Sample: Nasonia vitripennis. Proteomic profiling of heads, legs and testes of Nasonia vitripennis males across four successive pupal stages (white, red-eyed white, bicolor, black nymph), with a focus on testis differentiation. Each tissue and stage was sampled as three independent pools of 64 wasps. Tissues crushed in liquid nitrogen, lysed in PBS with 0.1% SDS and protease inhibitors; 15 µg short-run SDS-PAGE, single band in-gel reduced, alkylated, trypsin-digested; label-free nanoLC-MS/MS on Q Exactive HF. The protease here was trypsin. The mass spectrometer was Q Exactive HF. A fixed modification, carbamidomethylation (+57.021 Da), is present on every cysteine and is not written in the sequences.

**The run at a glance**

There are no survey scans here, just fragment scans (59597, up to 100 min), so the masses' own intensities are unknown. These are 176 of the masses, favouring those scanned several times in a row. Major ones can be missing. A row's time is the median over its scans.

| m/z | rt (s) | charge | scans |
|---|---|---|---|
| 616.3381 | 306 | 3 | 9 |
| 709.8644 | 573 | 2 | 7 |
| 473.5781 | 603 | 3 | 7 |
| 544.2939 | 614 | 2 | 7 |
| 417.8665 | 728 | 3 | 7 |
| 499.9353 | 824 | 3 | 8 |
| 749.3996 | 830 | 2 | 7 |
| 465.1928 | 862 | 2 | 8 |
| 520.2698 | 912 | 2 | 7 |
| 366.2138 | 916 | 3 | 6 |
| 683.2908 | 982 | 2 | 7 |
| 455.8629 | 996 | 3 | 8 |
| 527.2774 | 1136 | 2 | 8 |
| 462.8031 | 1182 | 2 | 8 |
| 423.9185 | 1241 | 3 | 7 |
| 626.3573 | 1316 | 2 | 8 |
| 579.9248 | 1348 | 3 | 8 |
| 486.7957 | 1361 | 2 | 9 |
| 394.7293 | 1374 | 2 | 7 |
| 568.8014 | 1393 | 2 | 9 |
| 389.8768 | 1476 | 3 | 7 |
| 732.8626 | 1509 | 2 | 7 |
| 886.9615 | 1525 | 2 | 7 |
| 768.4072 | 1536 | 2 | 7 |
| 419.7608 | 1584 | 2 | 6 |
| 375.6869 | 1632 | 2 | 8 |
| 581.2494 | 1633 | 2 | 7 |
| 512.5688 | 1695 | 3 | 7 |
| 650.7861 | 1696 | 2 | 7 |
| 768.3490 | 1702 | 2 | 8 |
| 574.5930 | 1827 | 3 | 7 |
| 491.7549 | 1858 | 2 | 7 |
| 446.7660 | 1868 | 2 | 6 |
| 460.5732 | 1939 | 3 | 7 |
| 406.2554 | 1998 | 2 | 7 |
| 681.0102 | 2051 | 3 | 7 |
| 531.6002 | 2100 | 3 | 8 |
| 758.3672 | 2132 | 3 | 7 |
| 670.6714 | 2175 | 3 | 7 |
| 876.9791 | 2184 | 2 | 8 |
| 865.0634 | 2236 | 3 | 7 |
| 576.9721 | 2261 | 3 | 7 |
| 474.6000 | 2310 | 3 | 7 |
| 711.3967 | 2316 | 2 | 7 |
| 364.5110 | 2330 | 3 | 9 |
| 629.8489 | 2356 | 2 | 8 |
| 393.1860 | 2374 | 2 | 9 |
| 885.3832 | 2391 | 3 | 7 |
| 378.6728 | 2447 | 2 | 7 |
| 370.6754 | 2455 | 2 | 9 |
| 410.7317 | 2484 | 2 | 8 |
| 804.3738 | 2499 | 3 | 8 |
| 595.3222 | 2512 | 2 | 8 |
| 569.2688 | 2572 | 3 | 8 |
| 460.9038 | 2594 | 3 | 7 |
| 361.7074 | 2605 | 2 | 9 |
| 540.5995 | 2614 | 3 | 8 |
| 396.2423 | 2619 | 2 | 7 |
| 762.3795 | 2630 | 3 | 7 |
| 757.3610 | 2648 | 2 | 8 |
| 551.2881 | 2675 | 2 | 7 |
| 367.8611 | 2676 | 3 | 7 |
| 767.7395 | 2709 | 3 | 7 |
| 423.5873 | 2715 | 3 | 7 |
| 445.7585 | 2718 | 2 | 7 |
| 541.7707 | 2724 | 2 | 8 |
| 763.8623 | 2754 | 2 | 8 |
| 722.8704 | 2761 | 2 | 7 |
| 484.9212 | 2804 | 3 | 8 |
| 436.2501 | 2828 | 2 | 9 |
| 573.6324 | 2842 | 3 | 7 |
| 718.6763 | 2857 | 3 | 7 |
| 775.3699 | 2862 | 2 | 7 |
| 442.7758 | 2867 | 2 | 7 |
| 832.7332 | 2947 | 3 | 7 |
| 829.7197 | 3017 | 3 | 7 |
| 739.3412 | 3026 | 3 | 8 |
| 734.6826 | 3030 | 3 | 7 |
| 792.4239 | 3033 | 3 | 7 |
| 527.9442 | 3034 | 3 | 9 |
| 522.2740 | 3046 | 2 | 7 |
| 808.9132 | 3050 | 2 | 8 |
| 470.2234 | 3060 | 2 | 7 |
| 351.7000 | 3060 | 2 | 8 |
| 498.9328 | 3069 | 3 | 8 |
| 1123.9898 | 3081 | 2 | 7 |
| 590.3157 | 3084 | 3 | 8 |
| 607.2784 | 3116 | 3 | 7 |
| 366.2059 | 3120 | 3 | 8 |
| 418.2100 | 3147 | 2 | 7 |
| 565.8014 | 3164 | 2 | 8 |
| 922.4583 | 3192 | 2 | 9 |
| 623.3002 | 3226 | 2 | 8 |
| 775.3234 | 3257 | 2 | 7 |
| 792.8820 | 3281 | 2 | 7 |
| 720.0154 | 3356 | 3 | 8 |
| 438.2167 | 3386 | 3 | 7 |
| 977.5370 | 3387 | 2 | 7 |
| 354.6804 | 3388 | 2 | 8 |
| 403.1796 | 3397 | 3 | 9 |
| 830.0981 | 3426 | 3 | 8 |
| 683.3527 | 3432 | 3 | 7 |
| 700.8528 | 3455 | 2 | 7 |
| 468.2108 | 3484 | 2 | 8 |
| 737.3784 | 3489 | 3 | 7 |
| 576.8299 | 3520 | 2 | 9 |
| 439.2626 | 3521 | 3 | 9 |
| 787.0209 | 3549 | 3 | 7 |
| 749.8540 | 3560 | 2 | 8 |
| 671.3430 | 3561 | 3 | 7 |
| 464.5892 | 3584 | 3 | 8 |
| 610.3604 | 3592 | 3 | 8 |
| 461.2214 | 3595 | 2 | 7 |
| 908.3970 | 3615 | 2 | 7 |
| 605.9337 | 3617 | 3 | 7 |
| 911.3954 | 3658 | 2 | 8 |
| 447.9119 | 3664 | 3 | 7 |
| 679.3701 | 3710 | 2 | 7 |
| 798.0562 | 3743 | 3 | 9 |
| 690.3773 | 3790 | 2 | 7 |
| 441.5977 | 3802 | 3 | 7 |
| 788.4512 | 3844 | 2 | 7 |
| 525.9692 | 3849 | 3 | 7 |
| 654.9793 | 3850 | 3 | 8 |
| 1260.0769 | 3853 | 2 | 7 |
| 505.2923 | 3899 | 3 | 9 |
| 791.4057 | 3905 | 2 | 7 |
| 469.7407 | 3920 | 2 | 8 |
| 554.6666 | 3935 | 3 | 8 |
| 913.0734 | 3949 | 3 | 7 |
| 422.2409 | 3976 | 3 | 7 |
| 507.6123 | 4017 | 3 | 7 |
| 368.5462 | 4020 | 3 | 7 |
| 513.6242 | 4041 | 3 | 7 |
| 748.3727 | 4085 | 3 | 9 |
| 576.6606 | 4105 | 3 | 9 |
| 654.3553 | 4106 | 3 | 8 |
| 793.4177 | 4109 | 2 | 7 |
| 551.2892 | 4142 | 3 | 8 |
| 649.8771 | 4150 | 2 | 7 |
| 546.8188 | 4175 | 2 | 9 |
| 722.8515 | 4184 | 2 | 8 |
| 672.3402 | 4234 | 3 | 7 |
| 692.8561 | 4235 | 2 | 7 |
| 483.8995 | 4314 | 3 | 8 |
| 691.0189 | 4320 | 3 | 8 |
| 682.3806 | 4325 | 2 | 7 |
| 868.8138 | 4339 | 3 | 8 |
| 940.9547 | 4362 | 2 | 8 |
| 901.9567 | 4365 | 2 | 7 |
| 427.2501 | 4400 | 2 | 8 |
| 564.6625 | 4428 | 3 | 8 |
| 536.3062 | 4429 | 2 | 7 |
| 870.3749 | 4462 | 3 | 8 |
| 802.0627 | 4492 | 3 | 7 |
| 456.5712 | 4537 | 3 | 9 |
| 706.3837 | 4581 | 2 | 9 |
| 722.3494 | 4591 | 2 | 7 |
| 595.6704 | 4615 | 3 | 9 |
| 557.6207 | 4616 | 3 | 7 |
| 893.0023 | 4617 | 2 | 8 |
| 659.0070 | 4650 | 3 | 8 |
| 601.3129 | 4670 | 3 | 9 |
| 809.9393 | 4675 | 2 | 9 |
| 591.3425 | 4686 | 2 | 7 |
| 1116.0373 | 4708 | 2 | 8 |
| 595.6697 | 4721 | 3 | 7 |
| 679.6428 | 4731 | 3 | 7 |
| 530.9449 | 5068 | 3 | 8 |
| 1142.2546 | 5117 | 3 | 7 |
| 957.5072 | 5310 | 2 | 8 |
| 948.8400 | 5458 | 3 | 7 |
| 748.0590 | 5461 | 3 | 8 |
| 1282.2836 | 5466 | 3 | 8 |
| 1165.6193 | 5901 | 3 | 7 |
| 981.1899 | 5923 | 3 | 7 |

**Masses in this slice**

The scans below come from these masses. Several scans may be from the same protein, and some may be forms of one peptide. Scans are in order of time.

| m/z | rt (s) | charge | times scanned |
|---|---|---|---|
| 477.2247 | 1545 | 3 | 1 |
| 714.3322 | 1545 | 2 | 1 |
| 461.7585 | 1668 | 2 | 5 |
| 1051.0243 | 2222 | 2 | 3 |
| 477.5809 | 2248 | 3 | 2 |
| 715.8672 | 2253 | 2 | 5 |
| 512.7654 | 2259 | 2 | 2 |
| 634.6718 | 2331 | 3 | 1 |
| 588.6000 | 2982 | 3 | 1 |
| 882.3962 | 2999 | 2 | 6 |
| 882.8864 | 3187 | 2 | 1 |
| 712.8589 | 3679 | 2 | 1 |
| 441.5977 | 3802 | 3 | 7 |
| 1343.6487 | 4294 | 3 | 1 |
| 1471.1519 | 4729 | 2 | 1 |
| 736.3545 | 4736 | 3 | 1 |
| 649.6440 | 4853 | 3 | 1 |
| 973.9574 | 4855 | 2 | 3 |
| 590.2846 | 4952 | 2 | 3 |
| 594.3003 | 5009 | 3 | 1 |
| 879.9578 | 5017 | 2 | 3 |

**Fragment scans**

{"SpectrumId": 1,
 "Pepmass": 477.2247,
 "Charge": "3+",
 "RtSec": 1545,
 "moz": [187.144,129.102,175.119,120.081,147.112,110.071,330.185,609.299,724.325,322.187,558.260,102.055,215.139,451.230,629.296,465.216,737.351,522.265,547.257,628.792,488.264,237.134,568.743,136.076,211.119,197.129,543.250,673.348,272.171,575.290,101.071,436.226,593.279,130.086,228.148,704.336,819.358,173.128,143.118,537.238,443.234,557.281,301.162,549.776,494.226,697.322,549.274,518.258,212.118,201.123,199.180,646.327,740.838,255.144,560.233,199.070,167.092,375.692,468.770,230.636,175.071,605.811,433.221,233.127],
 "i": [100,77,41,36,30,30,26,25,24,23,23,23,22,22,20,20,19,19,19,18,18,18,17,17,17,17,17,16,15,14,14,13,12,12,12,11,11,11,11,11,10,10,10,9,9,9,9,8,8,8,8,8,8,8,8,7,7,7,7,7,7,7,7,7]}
Interpreted peaks:
imm. E: 102.055
imm. F: 120.081
imm. Y: 136.076
y1+: 175.119
b2-NH3+: 211.119
b2+: 228.148
y2+: 322.187
y3-H2O+: 433.221
y3+: 451.230
b4+: 488.264
y4+: 522.265
b5-H2O+: 557.281
b5-NH3+: 558.260
b5+: 575.290
y5+: 609.299
b6+: 704.336
y6+: 724.325
b7+: 819.358
Possible identities:
1) ARPYSEDSAEFR at M+2, probability 0.99

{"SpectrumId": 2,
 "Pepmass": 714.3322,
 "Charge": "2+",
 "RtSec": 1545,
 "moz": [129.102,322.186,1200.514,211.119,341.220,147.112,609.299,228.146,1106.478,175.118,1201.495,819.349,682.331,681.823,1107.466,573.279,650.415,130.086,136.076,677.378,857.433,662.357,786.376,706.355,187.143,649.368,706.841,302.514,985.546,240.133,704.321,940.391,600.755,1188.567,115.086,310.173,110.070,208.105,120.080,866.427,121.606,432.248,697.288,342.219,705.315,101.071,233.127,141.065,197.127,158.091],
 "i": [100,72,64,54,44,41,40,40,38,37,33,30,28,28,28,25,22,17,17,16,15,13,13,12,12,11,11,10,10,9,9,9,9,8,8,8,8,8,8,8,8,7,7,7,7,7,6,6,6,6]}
Interpreted peaks:
imm. F: 120.080
imm. Y: 136.076
y1-NH3+: 158.091
y1+: 175.118
b2-NH3+: 211.119
b2+: 228.146
y2+: 322.186
y10++: 600.755
y5+: 609.299
parent-H2O++: 705.315
b7+: 819.349
y8+: 940.391
b10+: 1106.478
y10+: 1200.514
Possible identities:
1) ARPYSEDSAEFR, probability 0.90

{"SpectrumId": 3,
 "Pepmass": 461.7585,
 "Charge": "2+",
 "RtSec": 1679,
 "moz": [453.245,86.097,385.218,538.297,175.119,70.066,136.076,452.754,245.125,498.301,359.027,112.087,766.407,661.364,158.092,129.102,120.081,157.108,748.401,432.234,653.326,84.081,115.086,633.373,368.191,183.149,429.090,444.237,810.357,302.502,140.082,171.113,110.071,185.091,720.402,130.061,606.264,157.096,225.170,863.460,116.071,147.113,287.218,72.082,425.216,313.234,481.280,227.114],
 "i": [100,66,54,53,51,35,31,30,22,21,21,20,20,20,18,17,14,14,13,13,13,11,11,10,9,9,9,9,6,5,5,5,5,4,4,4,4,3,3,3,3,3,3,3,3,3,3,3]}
Interpreted peaks:
imm. L/I: 86.097
imm. R-NH3: 112.087
imm. Y: 136.076
y1-H2O+: 157.108
y1-NH3+: 158.092
y1+: 175.119
y2-NH3+: 245.125
b3-NH3+: 368.191
b3+: 385.218
y3+: 425.216
parent-H2O++: 452.754
parent-NH3++: 453.245
b4-NH3+: 481.280
b4+: 498.301
y4+: 538.297
a5+: 633.373
y5+: 653.326
b5+: 661.364
a6+: 720.402
b6+: 748.401
y6+: 766.407
Possible identities:
1) RLDLYSR, probability 0.99

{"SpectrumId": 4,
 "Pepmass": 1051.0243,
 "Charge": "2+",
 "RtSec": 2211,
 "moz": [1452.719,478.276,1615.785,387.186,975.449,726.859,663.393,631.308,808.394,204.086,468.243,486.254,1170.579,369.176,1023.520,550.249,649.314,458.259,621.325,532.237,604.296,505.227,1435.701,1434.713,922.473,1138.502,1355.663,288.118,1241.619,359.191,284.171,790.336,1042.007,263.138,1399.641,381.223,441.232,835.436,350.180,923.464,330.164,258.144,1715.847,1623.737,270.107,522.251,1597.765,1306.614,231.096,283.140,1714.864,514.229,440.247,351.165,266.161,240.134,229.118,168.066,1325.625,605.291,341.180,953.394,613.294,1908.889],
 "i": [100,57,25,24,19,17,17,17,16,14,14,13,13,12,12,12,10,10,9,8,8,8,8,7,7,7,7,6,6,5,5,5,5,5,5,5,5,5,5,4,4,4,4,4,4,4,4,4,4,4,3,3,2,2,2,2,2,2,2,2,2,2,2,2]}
Interpreted peaks:
internal-EV: 229.118
internal-TE: 231.096
b3-H2O+: 240.134
b3+: 258.144
internal-VY: 263.138
y2-H2O+: 266.161
internal-GTE-H2O: 270.107
internal-PNA: 283.140
y2+: 284.171
internal-GTE: 288.118
internal-TEV: 330.164
a4+: 359.191
b4-H2O+: 369.176
y3+: 381.223
b4+: 387.186
a5+: 458.259
b5-H2O+: 468.243
y4+: 478.276
b5+: 486.254
a6+: 621.325
b6-H2O+: 631.308
b6+: 649.314
y6+: 663.393
y14++: 726.859
y15++: 808.394
y8+: 835.436
y9+: 922.473
y10+: 1023.520
parent-H2O++: 1042.007
y11+: 1170.579
y12+: 1241.619
y13+: 1355.663
y14-H2O+: 1434.713
y14-NH3+: 1435.701
y14+: 1452.719
y15-H2O+: 1597.765
y15+: 1615.785
y16+: 1714.864
Possible identities:
1) VGTEVYPNAFTSGDGKPPHK, probability 0.99

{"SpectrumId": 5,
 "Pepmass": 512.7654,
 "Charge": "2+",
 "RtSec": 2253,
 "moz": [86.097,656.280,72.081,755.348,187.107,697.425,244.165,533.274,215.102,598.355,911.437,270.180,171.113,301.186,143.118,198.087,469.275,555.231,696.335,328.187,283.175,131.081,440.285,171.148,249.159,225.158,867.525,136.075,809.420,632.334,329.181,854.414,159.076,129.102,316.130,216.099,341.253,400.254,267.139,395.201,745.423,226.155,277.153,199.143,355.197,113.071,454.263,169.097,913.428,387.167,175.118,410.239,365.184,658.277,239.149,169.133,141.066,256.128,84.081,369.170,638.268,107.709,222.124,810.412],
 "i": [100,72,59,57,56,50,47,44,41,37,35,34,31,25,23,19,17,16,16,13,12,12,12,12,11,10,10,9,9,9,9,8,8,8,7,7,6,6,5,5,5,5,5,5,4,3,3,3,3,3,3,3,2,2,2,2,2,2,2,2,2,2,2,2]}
Interpreted peaks:
imm. V: 72.081
imm. L/I: 86.097
imm. Y: 136.075
a2+: 143.118
b2+: 171.113
internal-VV-CO: 171.148
y1+: 175.118
internal-VV: 199.143
b3+: 270.180
y6-H2O++: 369.170
y3+: 395.201
y4+: 555.231
y5-H2O+: 638.268
y5+: 656.280
y6+: 755.348
y7+: 854.414
y8+: 911.437
Possible identities:
1) IGVVTCYGR, probability 0.99
Apparently also in the isolation window: GTGIVSAPVPK, 2+, precursor 513.30. Ions: b2+ 159.076, b3+ 216.099, y2+ 244.165, b4+ 329.181, y4+ 440.285, y6+ 598.355, y7+ 697.425, y9+ 867.525

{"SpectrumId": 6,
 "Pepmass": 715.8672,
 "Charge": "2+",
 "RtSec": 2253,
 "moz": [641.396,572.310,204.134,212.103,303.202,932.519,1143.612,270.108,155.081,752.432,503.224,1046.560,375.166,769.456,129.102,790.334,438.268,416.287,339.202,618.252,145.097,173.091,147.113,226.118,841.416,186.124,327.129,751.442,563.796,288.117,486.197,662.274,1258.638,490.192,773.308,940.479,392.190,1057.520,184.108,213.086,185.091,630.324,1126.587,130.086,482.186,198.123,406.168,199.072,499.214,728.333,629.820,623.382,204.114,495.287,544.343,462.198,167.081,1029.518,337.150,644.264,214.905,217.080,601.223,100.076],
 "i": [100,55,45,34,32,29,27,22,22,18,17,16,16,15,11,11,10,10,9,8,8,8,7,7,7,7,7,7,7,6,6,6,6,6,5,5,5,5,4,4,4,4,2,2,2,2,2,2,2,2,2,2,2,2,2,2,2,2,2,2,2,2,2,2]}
Interpreted peaks:
y1-H2O+: 129.102
y1-NH3+: 130.086
a2+: 145.097
y1+: 147.113
b2-H2O+: 155.081
b2+: 173.091
internal-PN-CO: 184.108
internal-DP-CO: 185.091
y2-H2O+: 186.124
internal-QP-CO: 198.123
internal-TD-H2O: 199.072
y2+: 204.134
internal-PN: 212.103
internal-DP: 213.086
internal-TD: 217.080
internal-QP: 226.118
b3-H2O+: 270.108
b3+: 288.117
y3+: 303.202
internal-DPN: 327.129
internal-PQI: 339.202
internal-PNY: 375.166
internal-NYQ: 406.168
y4+: 416.287
internal-PQIV: 438.268
b5-NH3+: 482.186
internal-DPNY: 490.192
b5+: 499.214
internal-PNYQ: 503.224
y5+: 544.343
y10-NH3++: 563.796
y10++: 572.310
y11++: 629.820
y6+: 641.396
b6-H2O+: 644.264
b6+: 662.274
internal-PNYQPQ: 728.333
y7-NH3+: 752.432
y7+: 769.456
b7-NH3+: 773.308
b7+: 790.334
y8+: 932.519
y9+: 1046.560
y10-NH3+: 1126.587
y10+: 1143.612
y11+: 1258.638
Possible identities:
1) ATDPNYQPQIVGK, probability 0.99

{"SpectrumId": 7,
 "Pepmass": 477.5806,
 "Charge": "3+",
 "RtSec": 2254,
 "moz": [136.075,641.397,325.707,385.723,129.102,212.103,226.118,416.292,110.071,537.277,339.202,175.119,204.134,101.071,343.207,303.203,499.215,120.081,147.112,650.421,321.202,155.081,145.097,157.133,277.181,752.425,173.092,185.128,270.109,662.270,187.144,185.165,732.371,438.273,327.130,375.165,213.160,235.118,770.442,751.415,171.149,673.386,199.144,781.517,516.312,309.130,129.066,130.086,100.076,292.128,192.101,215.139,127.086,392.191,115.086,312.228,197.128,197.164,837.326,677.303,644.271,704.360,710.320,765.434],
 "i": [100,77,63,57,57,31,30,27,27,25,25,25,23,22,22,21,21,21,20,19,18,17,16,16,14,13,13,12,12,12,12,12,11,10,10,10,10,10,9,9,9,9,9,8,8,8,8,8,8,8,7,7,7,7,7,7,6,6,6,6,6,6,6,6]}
The same neutral mass as scan 6, in a different charge state and at about the same time. The peaks in common include that scan's b2+, b5+, b6+, y1+, y2+, y3+ and y6+.
Interpreted peaks:
imm. Q: 101.071
y1-H2O+: 129.102
y1-NH3+: 130.086
imm. Y: 136.075
a2+: 145.097
y1+: 147.112
b2-H2O+: 155.081
b2+: 173.092
y2+: 204.134
b3-H2O+: 270.109
y3+: 303.203
y6++: 321.202
internal-DPN: 327.130
internal-PQI: 339.202
internal-PNY: 375.165
internal-PQIV: 438.273
b5+: 499.215
y6+: 641.397
b6-H2O+: 644.271
b6+: 662.270
y7-NH3+: 752.425
Possible identities:
1) ATDPNYQPQIVGK, probability 0.99

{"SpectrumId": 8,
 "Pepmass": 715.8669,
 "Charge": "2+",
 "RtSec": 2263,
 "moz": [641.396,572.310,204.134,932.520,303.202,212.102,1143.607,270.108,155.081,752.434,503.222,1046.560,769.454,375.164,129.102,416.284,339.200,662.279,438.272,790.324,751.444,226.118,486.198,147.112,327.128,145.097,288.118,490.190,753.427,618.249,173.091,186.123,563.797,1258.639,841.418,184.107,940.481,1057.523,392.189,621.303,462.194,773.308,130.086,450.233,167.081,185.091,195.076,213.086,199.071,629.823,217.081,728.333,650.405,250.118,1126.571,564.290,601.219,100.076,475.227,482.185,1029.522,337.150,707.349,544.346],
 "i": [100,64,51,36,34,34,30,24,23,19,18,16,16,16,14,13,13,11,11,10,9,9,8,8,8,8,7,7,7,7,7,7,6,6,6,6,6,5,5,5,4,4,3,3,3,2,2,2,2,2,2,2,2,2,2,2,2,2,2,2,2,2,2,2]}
Same precursor as scan 6 and at about the same time. The peaks in common include that scan's y6+, y7+, y8+, y9+, y10+, y10++, y11+ and y11++.
Interpreted peaks:
y1-H2O+: 129.102
y1-NH3+: 130.086
a2+: 145.097
y1+: 147.112
b2-H2O+: 155.081
b2+: 173.091
internal-PN-CO: 184.107
internal-DP-CO: 185.091
y2-H2O+: 186.123
internal-TD-H2O: 199.071
y2+: 204.134
internal-PN: 212.102
internal-DP: 213.086
internal-TD: 217.081
internal-QP: 226.118
b3-H2O+: 270.108
b3+: 288.118
y3+: 303.202
internal-DPN: 327.128
internal-PQI: 339.200
internal-PNY: 375.164
y4+: 416.284
internal-PQIV: 438.272
b5-NH3+: 482.185
internal-DPNY: 490.190
internal-PNYQ: 503.222
y5+: 544.346
y10-NH3++: 563.797
y10++: 572.310
y11-NH3++: 621.303
y11++: 629.823
y6+: 641.396
b6+: 662.279
parent-NH3++: 707.349
internal-PNYQPQ: 728.333
y7-NH3+: 752.434
y7+: 769.454
b7-NH3+: 773.308
y8+: 932.520
y9+: 1046.560
y10+: 1143.607
y11+: 1258.639
Possible identities:
1) ATDPNYQPQIVGK, probability 0.99

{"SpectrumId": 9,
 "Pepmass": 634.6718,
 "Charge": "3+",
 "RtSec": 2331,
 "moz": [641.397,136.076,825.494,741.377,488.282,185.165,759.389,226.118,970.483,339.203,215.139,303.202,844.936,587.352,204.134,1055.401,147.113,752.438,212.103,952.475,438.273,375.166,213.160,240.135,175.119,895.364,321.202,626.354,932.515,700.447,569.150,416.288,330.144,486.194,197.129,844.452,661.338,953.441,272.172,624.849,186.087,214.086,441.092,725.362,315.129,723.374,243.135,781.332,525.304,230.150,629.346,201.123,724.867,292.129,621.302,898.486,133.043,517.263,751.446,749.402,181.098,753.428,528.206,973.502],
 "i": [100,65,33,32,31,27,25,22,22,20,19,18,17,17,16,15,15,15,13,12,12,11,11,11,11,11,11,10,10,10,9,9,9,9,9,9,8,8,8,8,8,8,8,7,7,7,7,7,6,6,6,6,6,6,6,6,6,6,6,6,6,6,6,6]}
Relative to scan 7, this peptide measures about 471.27 Da heavier. The peaks in common include that scan's y1+, y2+, y3+, y6+ and y6++. Shifted by that mass: that scan's b5+ to 970.483 (b9+ here).
Interpreted peaks:
imm. Y: 136.076
y1+: 147.113
internal-IV-CO: 185.165
y2+: 204.134
internal-PN: 212.103
internal-IV: 213.160
a2+: 215.139
internal-QP: 226.118
internal-TK: 230.150
b2+: 243.135
internal-YQ: 292.129
y3+: 303.202
y6++: 321.202
internal-PQI: 339.203
internal-PNY: 375.166
y4+: 416.288
internal-PQIV: 438.273
b5-H2O+: 525.304
b6-H2O+: 626.354
y6+: 641.397
b7-H2O+: 741.377
b7+: 759.389
y8+: 932.515
b9-H2O+: 952.475
b9+: 970.483
Possible identities:
1) ELTKATDPNYQPQIVGK, probability 0.99

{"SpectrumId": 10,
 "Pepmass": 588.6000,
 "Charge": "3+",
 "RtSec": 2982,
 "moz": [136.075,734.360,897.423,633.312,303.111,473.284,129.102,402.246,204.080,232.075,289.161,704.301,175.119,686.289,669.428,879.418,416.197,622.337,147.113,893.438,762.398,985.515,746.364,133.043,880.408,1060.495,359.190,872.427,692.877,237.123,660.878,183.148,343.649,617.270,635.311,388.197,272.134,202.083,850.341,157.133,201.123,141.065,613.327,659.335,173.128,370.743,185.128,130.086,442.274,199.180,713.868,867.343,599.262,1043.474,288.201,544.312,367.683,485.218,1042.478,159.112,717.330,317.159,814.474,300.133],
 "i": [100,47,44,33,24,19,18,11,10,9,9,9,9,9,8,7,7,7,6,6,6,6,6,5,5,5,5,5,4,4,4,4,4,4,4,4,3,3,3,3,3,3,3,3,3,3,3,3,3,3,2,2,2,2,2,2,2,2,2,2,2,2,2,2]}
Interpreted peaks:
a1+: 133.043
imm. Y: 136.075
internal-AI-CO: 157.133
internal-IS-CO: 173.128
y1+: 175.119
internal-AI: 185.128
internal-IS: 201.123
internal-SN: 202.083
a2+: 204.080
b2+: 232.075
y2-NH3+: 272.134
y2+: 289.161
b3+: 303.111
y5++: 317.159
y6++: 367.683
y3+: 402.246
b4+: 416.197
y4+: 473.284
b5-H2O+: 485.218
b6-H2O+: 599.262
b6+: 617.270
y5+: 633.312
b7-H2O+: 686.289
b7+: 704.301
y6-NH3+: 717.330
y6+: 734.360
b8-NH3+: 850.341
y7-H2O+: 879.418
y7+: 897.423
y8-H2O+: 1042.478
y8-H2O+ 13C: 1043.474
y8+: 1060.495
Possible identities:
1) CAAISNSYYTCAINR, probability 0.99

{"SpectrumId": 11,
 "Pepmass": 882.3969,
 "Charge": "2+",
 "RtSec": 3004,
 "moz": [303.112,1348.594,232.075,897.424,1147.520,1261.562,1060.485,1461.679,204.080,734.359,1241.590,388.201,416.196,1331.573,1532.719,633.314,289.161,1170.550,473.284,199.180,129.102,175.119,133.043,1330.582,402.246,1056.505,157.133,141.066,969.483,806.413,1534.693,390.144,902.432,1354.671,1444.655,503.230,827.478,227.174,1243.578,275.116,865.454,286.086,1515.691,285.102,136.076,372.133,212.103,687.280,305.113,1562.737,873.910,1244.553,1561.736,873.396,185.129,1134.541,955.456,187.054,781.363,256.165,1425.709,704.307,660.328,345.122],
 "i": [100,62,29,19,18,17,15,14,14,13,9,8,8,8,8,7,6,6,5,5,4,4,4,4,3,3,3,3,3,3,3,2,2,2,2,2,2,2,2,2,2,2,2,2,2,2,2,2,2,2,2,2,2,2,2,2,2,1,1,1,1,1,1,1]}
Same neutral mass as scan 10, at another charge and at about the same time. Shared peaks include scan 10's y1+, y2+, y3+, y4+, y5+, y6+, y7+ and y8+.
Interpreted peaks:
a1+: 133.043
imm. Y: 136.076
internal-AI-CO: 157.133
y1+: 175.119
internal-AI: 185.129
a2+: 204.080
b2+: 232.075
internal-AAI: 256.165
a3+: 275.116
b3-H2O+: 285.102
y2+: 289.161
b3+: 303.112
a4+: 388.201
y3+: 402.246
b4+: 416.196
y4+: 473.284
b5+: 503.230
y5+: 633.314
b7-NH3+: 687.280
b7+: 704.307
y6+: 734.359
parent-H2O++: 873.396
y7+: 897.424
y8+: 1060.485
y9+: 1147.520
y10+: 1261.562
y11-H2O+: 1330.582
y11-NH3+: 1331.573
y11+: 1348.594
y12-NH3+: 1444.655
y12+: 1461.679
y13-NH3+: 1515.691
y13+: 1532.719
Possible identities:
1) CAAISNSYYTCAINR, probability 0.99

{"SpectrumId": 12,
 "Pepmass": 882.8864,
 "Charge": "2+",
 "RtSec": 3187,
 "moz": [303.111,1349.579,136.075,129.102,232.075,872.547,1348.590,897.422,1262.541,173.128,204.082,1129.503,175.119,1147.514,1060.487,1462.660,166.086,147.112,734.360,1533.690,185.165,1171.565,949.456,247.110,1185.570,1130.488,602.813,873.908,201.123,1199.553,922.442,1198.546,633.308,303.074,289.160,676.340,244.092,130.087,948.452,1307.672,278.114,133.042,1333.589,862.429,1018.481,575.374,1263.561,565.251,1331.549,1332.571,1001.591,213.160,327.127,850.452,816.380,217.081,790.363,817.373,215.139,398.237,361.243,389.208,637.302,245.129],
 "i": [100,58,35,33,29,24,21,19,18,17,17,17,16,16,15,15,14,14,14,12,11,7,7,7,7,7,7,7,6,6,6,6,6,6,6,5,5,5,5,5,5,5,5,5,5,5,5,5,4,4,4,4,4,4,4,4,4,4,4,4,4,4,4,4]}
Against scan 11, the neutral mass is about 0.98 Da heavier. Shared peaks include that scan's b3+, y1+, y2+, y5+, y6+, y7+, y8+ and y9+. Shifted by that mass: scan 11's y10+ to 1262.541, y11+ to 1349.579, y12+ to 1462.660, y13+ to 1533.690.
Interpreted peaks:
a1+: 133.042
imm. Y: 136.075
internal-IS-CO: 173.128
y1+: 175.119
internal-IS: 201.123
a2+: 204.082
b2+: 232.075
y2+: 289.160
b3+: 303.111
y9-H2O++: 565.251
y5+: 633.308
y6+: 734.360
y7+: 897.422
y8+: 1060.487
y9-H2O+: 1129.503
y9-NH3+: 1130.488
y9+: 1147.514
y10+: 1262.541
y11-H2O+: 1331.549
y11+: 1349.579
y12+: 1462.660
y13+: 1533.690
Possible identities:
1) CAAISN(+0.98)SYYTCAINR, probability 0.99

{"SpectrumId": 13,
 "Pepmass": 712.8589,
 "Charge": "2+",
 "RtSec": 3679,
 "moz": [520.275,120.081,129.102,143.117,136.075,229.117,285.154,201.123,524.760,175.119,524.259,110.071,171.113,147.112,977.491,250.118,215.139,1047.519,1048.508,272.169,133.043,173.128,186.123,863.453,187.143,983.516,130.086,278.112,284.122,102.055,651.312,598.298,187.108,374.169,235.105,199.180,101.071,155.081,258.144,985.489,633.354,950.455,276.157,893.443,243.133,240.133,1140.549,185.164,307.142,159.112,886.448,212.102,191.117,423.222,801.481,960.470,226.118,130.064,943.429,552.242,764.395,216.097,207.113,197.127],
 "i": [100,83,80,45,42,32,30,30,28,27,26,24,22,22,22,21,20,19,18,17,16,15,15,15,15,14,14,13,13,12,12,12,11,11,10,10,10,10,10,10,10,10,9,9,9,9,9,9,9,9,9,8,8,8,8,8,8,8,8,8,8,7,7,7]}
Interpreted peaks:
imm. E: 102.055
imm. F: 120.081
y1-H2O+: 129.102
y1-NH3+: 130.086
imm. Y: 136.075
a2+: 143.117
y1+: 147.112
b2+: 171.113
y2-H2O+: 258.144
y2+: 276.157
b3+: 285.154
internal-PFE: 374.169
y3+: 423.222
y4+: 520.275
y5+: 633.354
y7+: 863.453
y8-NH3+: 960.470
y8+: 977.491
y9+: 1140.549
Possible identities:
1) GINYNTEIPFEK, probability 0.99

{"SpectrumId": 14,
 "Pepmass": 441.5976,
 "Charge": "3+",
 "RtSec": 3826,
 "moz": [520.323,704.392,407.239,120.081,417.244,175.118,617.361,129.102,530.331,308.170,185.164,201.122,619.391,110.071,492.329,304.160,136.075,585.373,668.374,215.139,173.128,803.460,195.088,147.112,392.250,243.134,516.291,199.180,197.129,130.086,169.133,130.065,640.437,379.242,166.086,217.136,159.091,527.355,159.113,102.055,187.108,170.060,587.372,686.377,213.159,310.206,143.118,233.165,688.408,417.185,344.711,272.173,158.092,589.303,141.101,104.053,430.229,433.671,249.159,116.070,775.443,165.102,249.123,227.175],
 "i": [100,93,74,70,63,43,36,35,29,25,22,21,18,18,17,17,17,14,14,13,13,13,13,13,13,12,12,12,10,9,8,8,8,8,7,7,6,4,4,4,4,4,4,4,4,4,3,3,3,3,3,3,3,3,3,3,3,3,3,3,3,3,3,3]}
Interpreted peaks:
imm. E: 102.055
imm. H: 110.071
y1-NH3+: 158.092
internal-VS-CO: 159.113
internal-SI-CO: 173.128
y1+: 175.118
internal-IV-CO: 185.164
internal-VS: 187.108
b2+: 195.088
internal-IL-CO: 199.180
internal-SI: 201.122
internal-IV: 213.159
internal-LE-CO: 215.139
internal-IL: 227.175
internal-LE: 243.134
y2+: 304.160
b3+: 308.170
b7-H2O++: 344.711
a4+: 379.242
b4+: 407.239
y3+: 417.244
a5+: 492.329
b5+: 520.323
y4+: 530.331
y5+: 617.361
b6+: 619.391
y6-H2O+: 686.377
b7-H2O+: 688.408
y6+: 704.392
b8-H2O+: 775.443
y7+: 803.460
Possible identities:
1) HGIVIVSSILER, probability 0.99

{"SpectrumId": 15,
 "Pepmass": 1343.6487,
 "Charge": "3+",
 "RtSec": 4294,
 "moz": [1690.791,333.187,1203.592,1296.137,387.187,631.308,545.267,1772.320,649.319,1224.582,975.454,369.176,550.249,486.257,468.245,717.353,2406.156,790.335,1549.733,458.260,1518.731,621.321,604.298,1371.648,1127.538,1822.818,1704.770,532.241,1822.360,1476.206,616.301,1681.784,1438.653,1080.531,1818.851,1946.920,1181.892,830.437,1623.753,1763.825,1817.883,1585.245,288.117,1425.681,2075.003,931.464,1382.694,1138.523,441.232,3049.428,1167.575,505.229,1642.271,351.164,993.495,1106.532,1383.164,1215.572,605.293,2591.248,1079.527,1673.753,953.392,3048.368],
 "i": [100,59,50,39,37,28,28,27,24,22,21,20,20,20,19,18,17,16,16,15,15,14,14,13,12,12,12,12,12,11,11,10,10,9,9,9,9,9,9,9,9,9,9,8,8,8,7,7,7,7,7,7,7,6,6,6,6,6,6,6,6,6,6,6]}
Against scan 4, the neutral mass is about 1927.89 Da heavier. Recurring here: that scan's b4+, b5+ and b6+. Shifted by that mass, divided by the ion's charge: that scan's y4+ to 2406.156 (y22+ here), y6+ to 2591.248 (y24+ here), y14++ to 1690.791 (y32++ here), y15++ to 1772.320 (y33++ here).
Interpreted peaks:
internal-GTE: 288.117
y3+: 333.187
b4-H2O+: 369.176
b4+: 387.187
a5+: 458.260
b5-H2O+: 468.245
b5+: 486.257
y5+: 545.267
y6+: 616.301
a6+: 621.321
b6-H2O+: 631.308
b6+: 649.319
y7+: 717.353
y8+: 830.437
b9+: 931.464
y9+: 993.495
y10+: 1080.531
b21++: 1106.532
y11+: 1167.575
y22++: 1203.592
y12+: 1224.582
y24++: 1296.137
y13+: 1371.648
y27++: 1425.681
b14+: 1438.653
y28++: 1476.206
y14+: 1518.731
y29++: 1549.733
y30++: 1585.245
b16+: 1623.753
y31++: 1642.271
y32-H2O++: 1681.784
y32++: 1690.791
y16+: 1704.770
y33-NH3++: 1763.825
y33++: 1772.320
b18+: 1817.883
y18+: 1946.920
y19+: 2075.003
y22+: 2406.156
y24+: 2591.248
Possible identities:
1) VGTEVYPNAFTSGDGKPPHKELGEFFGSSYITAPDGTR, probability 0.99

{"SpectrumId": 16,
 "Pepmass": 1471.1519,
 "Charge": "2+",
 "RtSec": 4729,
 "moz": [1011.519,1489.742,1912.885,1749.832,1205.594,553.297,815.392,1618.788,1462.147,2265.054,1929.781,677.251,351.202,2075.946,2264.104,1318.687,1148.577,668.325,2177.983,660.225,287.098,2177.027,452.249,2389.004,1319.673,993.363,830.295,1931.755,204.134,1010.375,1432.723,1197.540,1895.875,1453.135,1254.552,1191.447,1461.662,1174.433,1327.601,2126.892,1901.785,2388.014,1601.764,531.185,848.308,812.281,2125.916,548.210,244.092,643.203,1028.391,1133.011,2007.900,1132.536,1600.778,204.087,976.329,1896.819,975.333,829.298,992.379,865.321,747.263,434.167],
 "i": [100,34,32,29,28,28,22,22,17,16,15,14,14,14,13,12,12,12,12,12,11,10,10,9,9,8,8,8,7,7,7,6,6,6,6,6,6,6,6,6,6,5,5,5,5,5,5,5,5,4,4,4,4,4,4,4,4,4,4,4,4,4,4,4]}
Interpreted peaks:
y2+: 204.134
internal-NE: 244.092
b3+: 287.098
y3+: 351.202
b4+: 434.167
y4+: 452.249
b5-NH3+: 531.185
b5+: 548.210
y5+: 553.297
b6-NH3+: 660.225
y6+: 668.325
b6+: 677.251
b7-NH3+: 747.263
y7+: 815.392
b8-NH3+: 848.308
b8+: 865.321
b9-H2O+: 1010.375
y9+: 1011.519
b9+: 1028.391
y10+: 1148.577
b10-NH3+: 1174.433
b10+: 1191.447
y11+: 1205.594
y12+: 1318.687
y23++: 1327.601
y13+: 1432.723
parent-NH3++: 1462.147
y14+: 1489.742
y15-H2O+: 1600.778
y15-NH3+: 1601.764
y15+: 1618.788
y16+: 1749.832
y17-NH3+: 1895.875
a17+: 1901.785
y17+: 1912.885
b17+: 1929.781
y18+: 2075.946
b19+: 2125.916
y19+: 2177.027
b21+: 2388.014
b21+ 13C: 2389.004
Possible identities:
1) NGDFNESTYYMEGNLGHPVFDTTFGK at M+1, probability 0.99

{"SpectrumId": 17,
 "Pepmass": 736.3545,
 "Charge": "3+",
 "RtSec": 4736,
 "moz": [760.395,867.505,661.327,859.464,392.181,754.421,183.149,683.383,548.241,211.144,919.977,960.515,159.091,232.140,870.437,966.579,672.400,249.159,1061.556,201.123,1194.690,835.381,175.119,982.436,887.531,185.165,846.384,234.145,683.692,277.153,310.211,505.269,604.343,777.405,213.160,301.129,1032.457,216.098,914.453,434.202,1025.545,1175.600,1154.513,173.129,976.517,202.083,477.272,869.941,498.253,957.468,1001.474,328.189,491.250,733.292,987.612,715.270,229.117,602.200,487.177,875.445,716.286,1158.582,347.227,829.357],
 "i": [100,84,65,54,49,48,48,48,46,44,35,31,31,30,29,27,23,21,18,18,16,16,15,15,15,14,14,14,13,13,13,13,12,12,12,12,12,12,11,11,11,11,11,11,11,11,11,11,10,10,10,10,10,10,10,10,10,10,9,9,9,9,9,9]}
Interpreted peaks:
imm. W: 159.091
y1+: 175.119
y2+: 232.140
y4+: 434.202
b5-H2O+: 487.177
y5+: 548.241
b6-H2O+: 602.200
y6+: 661.327
b7+: 733.292
y7+: 760.395
b8-NH3+: 829.357
b8+: 846.384
y8+: 859.464
y9+: 960.515
b9+: 1032.457
y10+: 1061.556
y11-NH3+: 1158.582
y11+: 1175.600
Possible identities:
1) ESSNSDIIWNTTVVINSDGR, probability 0.99

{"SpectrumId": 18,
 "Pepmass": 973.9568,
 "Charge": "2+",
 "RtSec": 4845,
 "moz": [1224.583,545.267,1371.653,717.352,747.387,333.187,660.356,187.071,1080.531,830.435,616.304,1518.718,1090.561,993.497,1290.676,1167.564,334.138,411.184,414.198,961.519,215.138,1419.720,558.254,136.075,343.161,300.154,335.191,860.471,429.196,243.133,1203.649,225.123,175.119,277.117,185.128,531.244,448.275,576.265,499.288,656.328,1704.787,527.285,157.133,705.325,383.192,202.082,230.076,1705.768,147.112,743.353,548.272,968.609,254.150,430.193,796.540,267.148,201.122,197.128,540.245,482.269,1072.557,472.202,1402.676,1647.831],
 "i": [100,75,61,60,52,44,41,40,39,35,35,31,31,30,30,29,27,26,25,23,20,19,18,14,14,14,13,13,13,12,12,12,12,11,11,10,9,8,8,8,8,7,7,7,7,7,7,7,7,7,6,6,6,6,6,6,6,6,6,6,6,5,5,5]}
Relative to scan 15, this peptide measures about 2082.03 Da lighter. Shared peaks include scan 15's y8+, y9+, y10+, y11+, y12+, y13+, y14+ and y16+.
Interpreted peaks:
imm. Y: 136.075
y1+: 175.119
internal-GE: 187.071
a2+: 215.138
b2-H2O+: 225.123
b2+: 243.133
internal-EF: 277.117
b3+: 300.154
y3+: 333.187
internal-GEF: 334.138
b4-H2O+: 411.184
b4+: 429.196
y5+: 545.267
a5+: 548.272
b5-H2O+: 558.254
b5+: 576.265
y6+: 616.304
b6-H2O+: 705.325
y7+: 717.352
y8+: 830.435
y9+: 993.497
y10+: 1080.531
y11+: 1167.564
y12+: 1224.583
y13+: 1371.653
y14+: 1518.718
y16+: 1704.787
Possible identities:
1) ELGEFFGSSYITAPDGTR, probability 0.99

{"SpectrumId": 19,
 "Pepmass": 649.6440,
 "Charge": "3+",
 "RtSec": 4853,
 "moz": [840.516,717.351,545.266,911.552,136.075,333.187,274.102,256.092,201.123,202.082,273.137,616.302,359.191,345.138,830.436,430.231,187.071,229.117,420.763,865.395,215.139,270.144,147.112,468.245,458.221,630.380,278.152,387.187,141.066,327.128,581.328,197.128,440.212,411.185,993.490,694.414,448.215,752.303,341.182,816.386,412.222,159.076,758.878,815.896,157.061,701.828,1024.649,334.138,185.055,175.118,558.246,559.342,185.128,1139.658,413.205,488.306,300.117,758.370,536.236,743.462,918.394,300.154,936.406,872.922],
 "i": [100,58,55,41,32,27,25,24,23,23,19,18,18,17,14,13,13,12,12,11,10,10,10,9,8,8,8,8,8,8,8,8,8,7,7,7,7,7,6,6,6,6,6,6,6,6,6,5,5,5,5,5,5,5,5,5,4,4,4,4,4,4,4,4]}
Same neutral mass as scan 18, at another charge and at about the same time. Shared peaks include scan 18's b3+, y1+, y3+, y5+, y6+, y7+, y8+ and y9+.
Interpreted peaks:
imm. Y: 136.075
y1+: 175.118
a2+: 215.139
internal-TAP: 270.144
y5++: 273.137
b3+: 300.154
y3+: 333.187
internal-GEF: 334.138
b4-H2O+: 411.185
y4+: 448.215
y5+: 545.266
y6+: 616.302
y7+: 717.351
y8+: 830.436
b9-H2O+: 936.406
y9+: 993.490
Possible identities:
1) ELGEFFGSSYITAPDGTR, probability 0.99
Apparently also in the isolation window: GTDIAPLAADLLK, 2+, precursor 649.37. Ions: y1+ 147.112, b2+ 159.076, b3+ 274.102, b4+ 387.187, b5+ 458.221, y4+ 488.306, y5+ 559.342, y6+ 630.380, y7+ 743.462, y8+ 840.516, y9+ 911.552, y11+ 1139.658

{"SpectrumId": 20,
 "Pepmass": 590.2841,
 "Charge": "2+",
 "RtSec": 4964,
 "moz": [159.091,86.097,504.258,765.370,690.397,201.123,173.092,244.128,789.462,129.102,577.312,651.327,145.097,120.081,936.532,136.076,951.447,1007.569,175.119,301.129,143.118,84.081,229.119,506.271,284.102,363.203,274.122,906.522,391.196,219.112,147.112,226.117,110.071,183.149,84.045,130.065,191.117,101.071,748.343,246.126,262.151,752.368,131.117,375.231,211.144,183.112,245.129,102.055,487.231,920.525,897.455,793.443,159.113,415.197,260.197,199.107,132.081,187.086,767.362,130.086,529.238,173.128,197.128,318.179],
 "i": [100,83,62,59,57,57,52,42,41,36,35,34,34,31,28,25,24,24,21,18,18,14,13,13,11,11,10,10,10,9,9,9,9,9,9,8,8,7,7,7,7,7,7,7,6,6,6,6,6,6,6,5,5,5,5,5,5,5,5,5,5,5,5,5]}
Interpreted peaks:
imm. L/I: 86.097
imm. F: 120.081
imm. W: 159.091
y1+: 175.119
a2+: 201.123
b2+: 229.119
internal-FP: 245.129
internal-WN: 301.129
b3+: 415.197
y4-NH3+: 487.231
y4+: 504.258
b4+: 529.238
y5+: 651.327
y6-NH3+: 748.343
y6+: 765.370
y7+: 951.447
Possible identities:
1) DLWNFPMTR, probability 0.99
Apparently also in the isolation window: TAAFVLAMLSR, 2+, precursor 590.33. Ions: b2+ 173.092, b3+ 244.128, y2+ 262.151, y3+ 375.231, b4+ 391.196, y4+ 506.271, y5+ 577.312, y6+ 690.397, y7+ 789.462, y8+ 936.532, y9+ 1007.569

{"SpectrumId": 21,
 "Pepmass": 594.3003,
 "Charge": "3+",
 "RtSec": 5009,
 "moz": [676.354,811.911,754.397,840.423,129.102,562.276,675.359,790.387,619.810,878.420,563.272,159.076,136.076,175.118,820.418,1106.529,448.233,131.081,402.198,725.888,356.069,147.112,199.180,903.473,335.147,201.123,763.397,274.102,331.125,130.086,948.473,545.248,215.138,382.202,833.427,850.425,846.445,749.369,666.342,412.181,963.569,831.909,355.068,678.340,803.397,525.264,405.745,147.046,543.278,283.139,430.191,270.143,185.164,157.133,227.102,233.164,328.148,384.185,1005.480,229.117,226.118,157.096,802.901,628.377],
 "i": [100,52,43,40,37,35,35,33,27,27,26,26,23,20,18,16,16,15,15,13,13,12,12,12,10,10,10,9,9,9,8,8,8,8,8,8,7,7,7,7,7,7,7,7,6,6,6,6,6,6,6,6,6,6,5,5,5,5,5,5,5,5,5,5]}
Interpreted peaks:
internal-GV-CO: 129.102
a2+: 131.081
internal-GV: 157.096
b2+: 159.076
y1+: 175.118
internal-ID-CO: 201.123
internal-ID: 229.117
b3+: 274.102
b4+: 331.125
y2+: 335.147
a5+: 402.198
b5-H2O+: 412.181
b5+: 430.191
y3+: 448.233
b6-H2O+: 525.264
b6+: 543.278
y4-NH3+: 545.248
y4+: 562.276
y9++: 563.272
y10++: 619.810
y5+: 675.359
y11++: 676.354
y12++: 725.888
y13++: 754.397
y6+: 790.387
y14-H2O++: 802.901
y14-NH3++: 803.397
y14++: 811.911
y15-NH3++: 831.909
y15++: 840.423
a9+: 850.425
b9+: 878.420
y7+: 903.473
b11+: 1106.529
Possible identities:
1) TGDGVLIAEIDLNLCR, carrying a sodium ion in place of a proton (+21.982 Da) at an undetermined site, probability 0.90

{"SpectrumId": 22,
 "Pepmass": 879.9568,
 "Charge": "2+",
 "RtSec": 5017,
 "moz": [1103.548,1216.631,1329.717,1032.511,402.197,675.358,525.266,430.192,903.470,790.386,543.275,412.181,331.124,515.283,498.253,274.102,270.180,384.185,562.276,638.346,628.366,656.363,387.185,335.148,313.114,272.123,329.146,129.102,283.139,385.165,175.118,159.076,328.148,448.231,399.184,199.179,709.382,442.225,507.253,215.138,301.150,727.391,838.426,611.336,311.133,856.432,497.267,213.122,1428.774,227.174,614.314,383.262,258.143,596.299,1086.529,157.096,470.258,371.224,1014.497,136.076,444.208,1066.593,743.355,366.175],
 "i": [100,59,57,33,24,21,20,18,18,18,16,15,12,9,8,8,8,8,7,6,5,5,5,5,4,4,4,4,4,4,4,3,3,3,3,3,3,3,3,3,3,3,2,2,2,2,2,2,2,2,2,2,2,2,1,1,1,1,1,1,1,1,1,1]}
Relative to scan 21, the neutral mass is about 21.98 Da lighter. The peaks in common include scan 21's b6+, y1+, y2+, y3+, y4+, y5+, y6+ and y7+. Shifted by that mass: scan 21's b9+ to 856.432.
Interpreted peaks:
internal-GV-CO: 129.102
internal-GV: 157.096
b2+: 159.076
y1+: 175.118
internal-LI-CO: 199.179
internal-LI: 227.174
internal-GVL: 270.180
internal-DGV: 272.123
b3+: 274.102
b4-H2O+: 313.114
internal-GDGV: 329.146
b4+: 331.124
y2+: 335.148
internal-GVLI: 383.262
a5+: 402.197
b5-H2O+: 412.181
b5+: 430.192
y3+: 448.231
a6+: 515.283
b6-H2O+: 525.266
b6+: 543.275
y4+: 562.276
a7+: 628.366
b7-H2O+: 638.346
b7+: 656.363
y5+: 675.358
b8-H2O+: 709.382
b8+: 727.391
y6+: 790.386
b9-H2O+: 838.426
b9+: 856.432
y7+: 903.470
y8-H2O+: 1014.497
y8+: 1032.511
y9-NH3+: 1086.529
y9+: 1103.548
y10+: 1216.631
y11+: 1329.717
y12+: 1428.774
Possible identities:
1) TGDGVLIAEIDLNLCR, probability 0.99

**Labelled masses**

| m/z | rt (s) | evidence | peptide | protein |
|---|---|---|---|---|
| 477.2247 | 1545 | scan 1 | ARPYSEDSAEFR at M+2 | RNA-binding protein spenito (A0A7M7H748) |
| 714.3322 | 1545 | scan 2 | ARPYSEDSAEFR | RNA-binding protein spenito (A0A7M7H748) |
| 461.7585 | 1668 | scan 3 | RLDLYSR | Beta-ureidopropionase (A0A7M7G525) |
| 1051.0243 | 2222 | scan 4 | VGTEVYPNAFTSGDGKPPHK | Beta-ureidopropionase (A0A7M7G525) |
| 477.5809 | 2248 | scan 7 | ATDPNYQPQIVGK | Beta-ureidopropionase (A0A7M7G525) |
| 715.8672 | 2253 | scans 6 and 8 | ATDPNYQPQIVGK | Beta-ureidopropionase (A0A7M7G525) |
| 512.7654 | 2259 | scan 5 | IGVVTCYGR | Beta-ureidopropionase (A0A7M7G525) |
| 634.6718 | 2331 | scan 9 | ELTKATDPNYQPQIVGK | Beta-ureidopropionase (A0A7M7G525) |
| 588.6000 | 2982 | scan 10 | CAAISNSYYTCAINR | Beta-ureidopropionase (A0A7M7G525) |
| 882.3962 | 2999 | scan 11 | CAAISNSYYTCAINR | Beta-ureidopropionase (A0A7M7G525) |
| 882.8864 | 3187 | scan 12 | CAAISN(+0.98)SYYTCAINR | Beta-ureidopropionase (A0A7M7G525) |
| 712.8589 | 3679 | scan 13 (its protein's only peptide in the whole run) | GINYNTEIPFEK | Cell division cycle 5-like protein (A0A7M7G4T3) (rests on one peptide) |
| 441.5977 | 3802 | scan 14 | HGIVIVSSILER | Beta-ureidopropionase (A0A7M7G525) |
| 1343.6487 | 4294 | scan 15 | VGTEVYPNAFTSGDGKPPHKELGEFFGSSYITAPDGTR | Beta-ureidopropionase (A0A7M7G525) |
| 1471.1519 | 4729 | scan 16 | NGDFNESTYYMEGNLGHPVFDTTFGK at M+1 | Beta-ureidopropionase (A0A7M7G525) |
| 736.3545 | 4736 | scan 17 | ESSNSDIIWNTTVVINSDGR | Beta-ureidopropionase (A0A7M7G525) |
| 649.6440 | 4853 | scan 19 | ELGEFFGSSYITAPDGTR | Beta-ureidopropionase (A0A7M7G525) |
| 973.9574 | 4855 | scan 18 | ELGEFFGSSYITAPDGTR | Beta-ureidopropionase (A0A7M7G525) |
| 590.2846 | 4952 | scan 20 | DLWNFPMTR | Beta-ureidopropionase (A0A7M7G525) |
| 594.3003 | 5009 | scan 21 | TGDGVLIAEIDLNLCR with a sodium ion in place of a proton (+21.982 Da) (unlocalised) | Beta-ureidopropionase (A0A7M7G525) |
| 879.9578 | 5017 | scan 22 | TGDGVLIAEIDLNLCR | Beta-ureidopropionase (A0A7M7G525) |

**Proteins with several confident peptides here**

- Scans 3, 4, 5, 6, 7, 8, 9, 10, 11, 12, 14, 15, 16, 17, 18, 19, 20, 21 and 22: 13 peptides of Beta-ureidopropionase (100113520, A0A7M7G525). These scans cover residues 152-183, 196-230, 268-320, 327-342 and 346-378 of its 378 residues.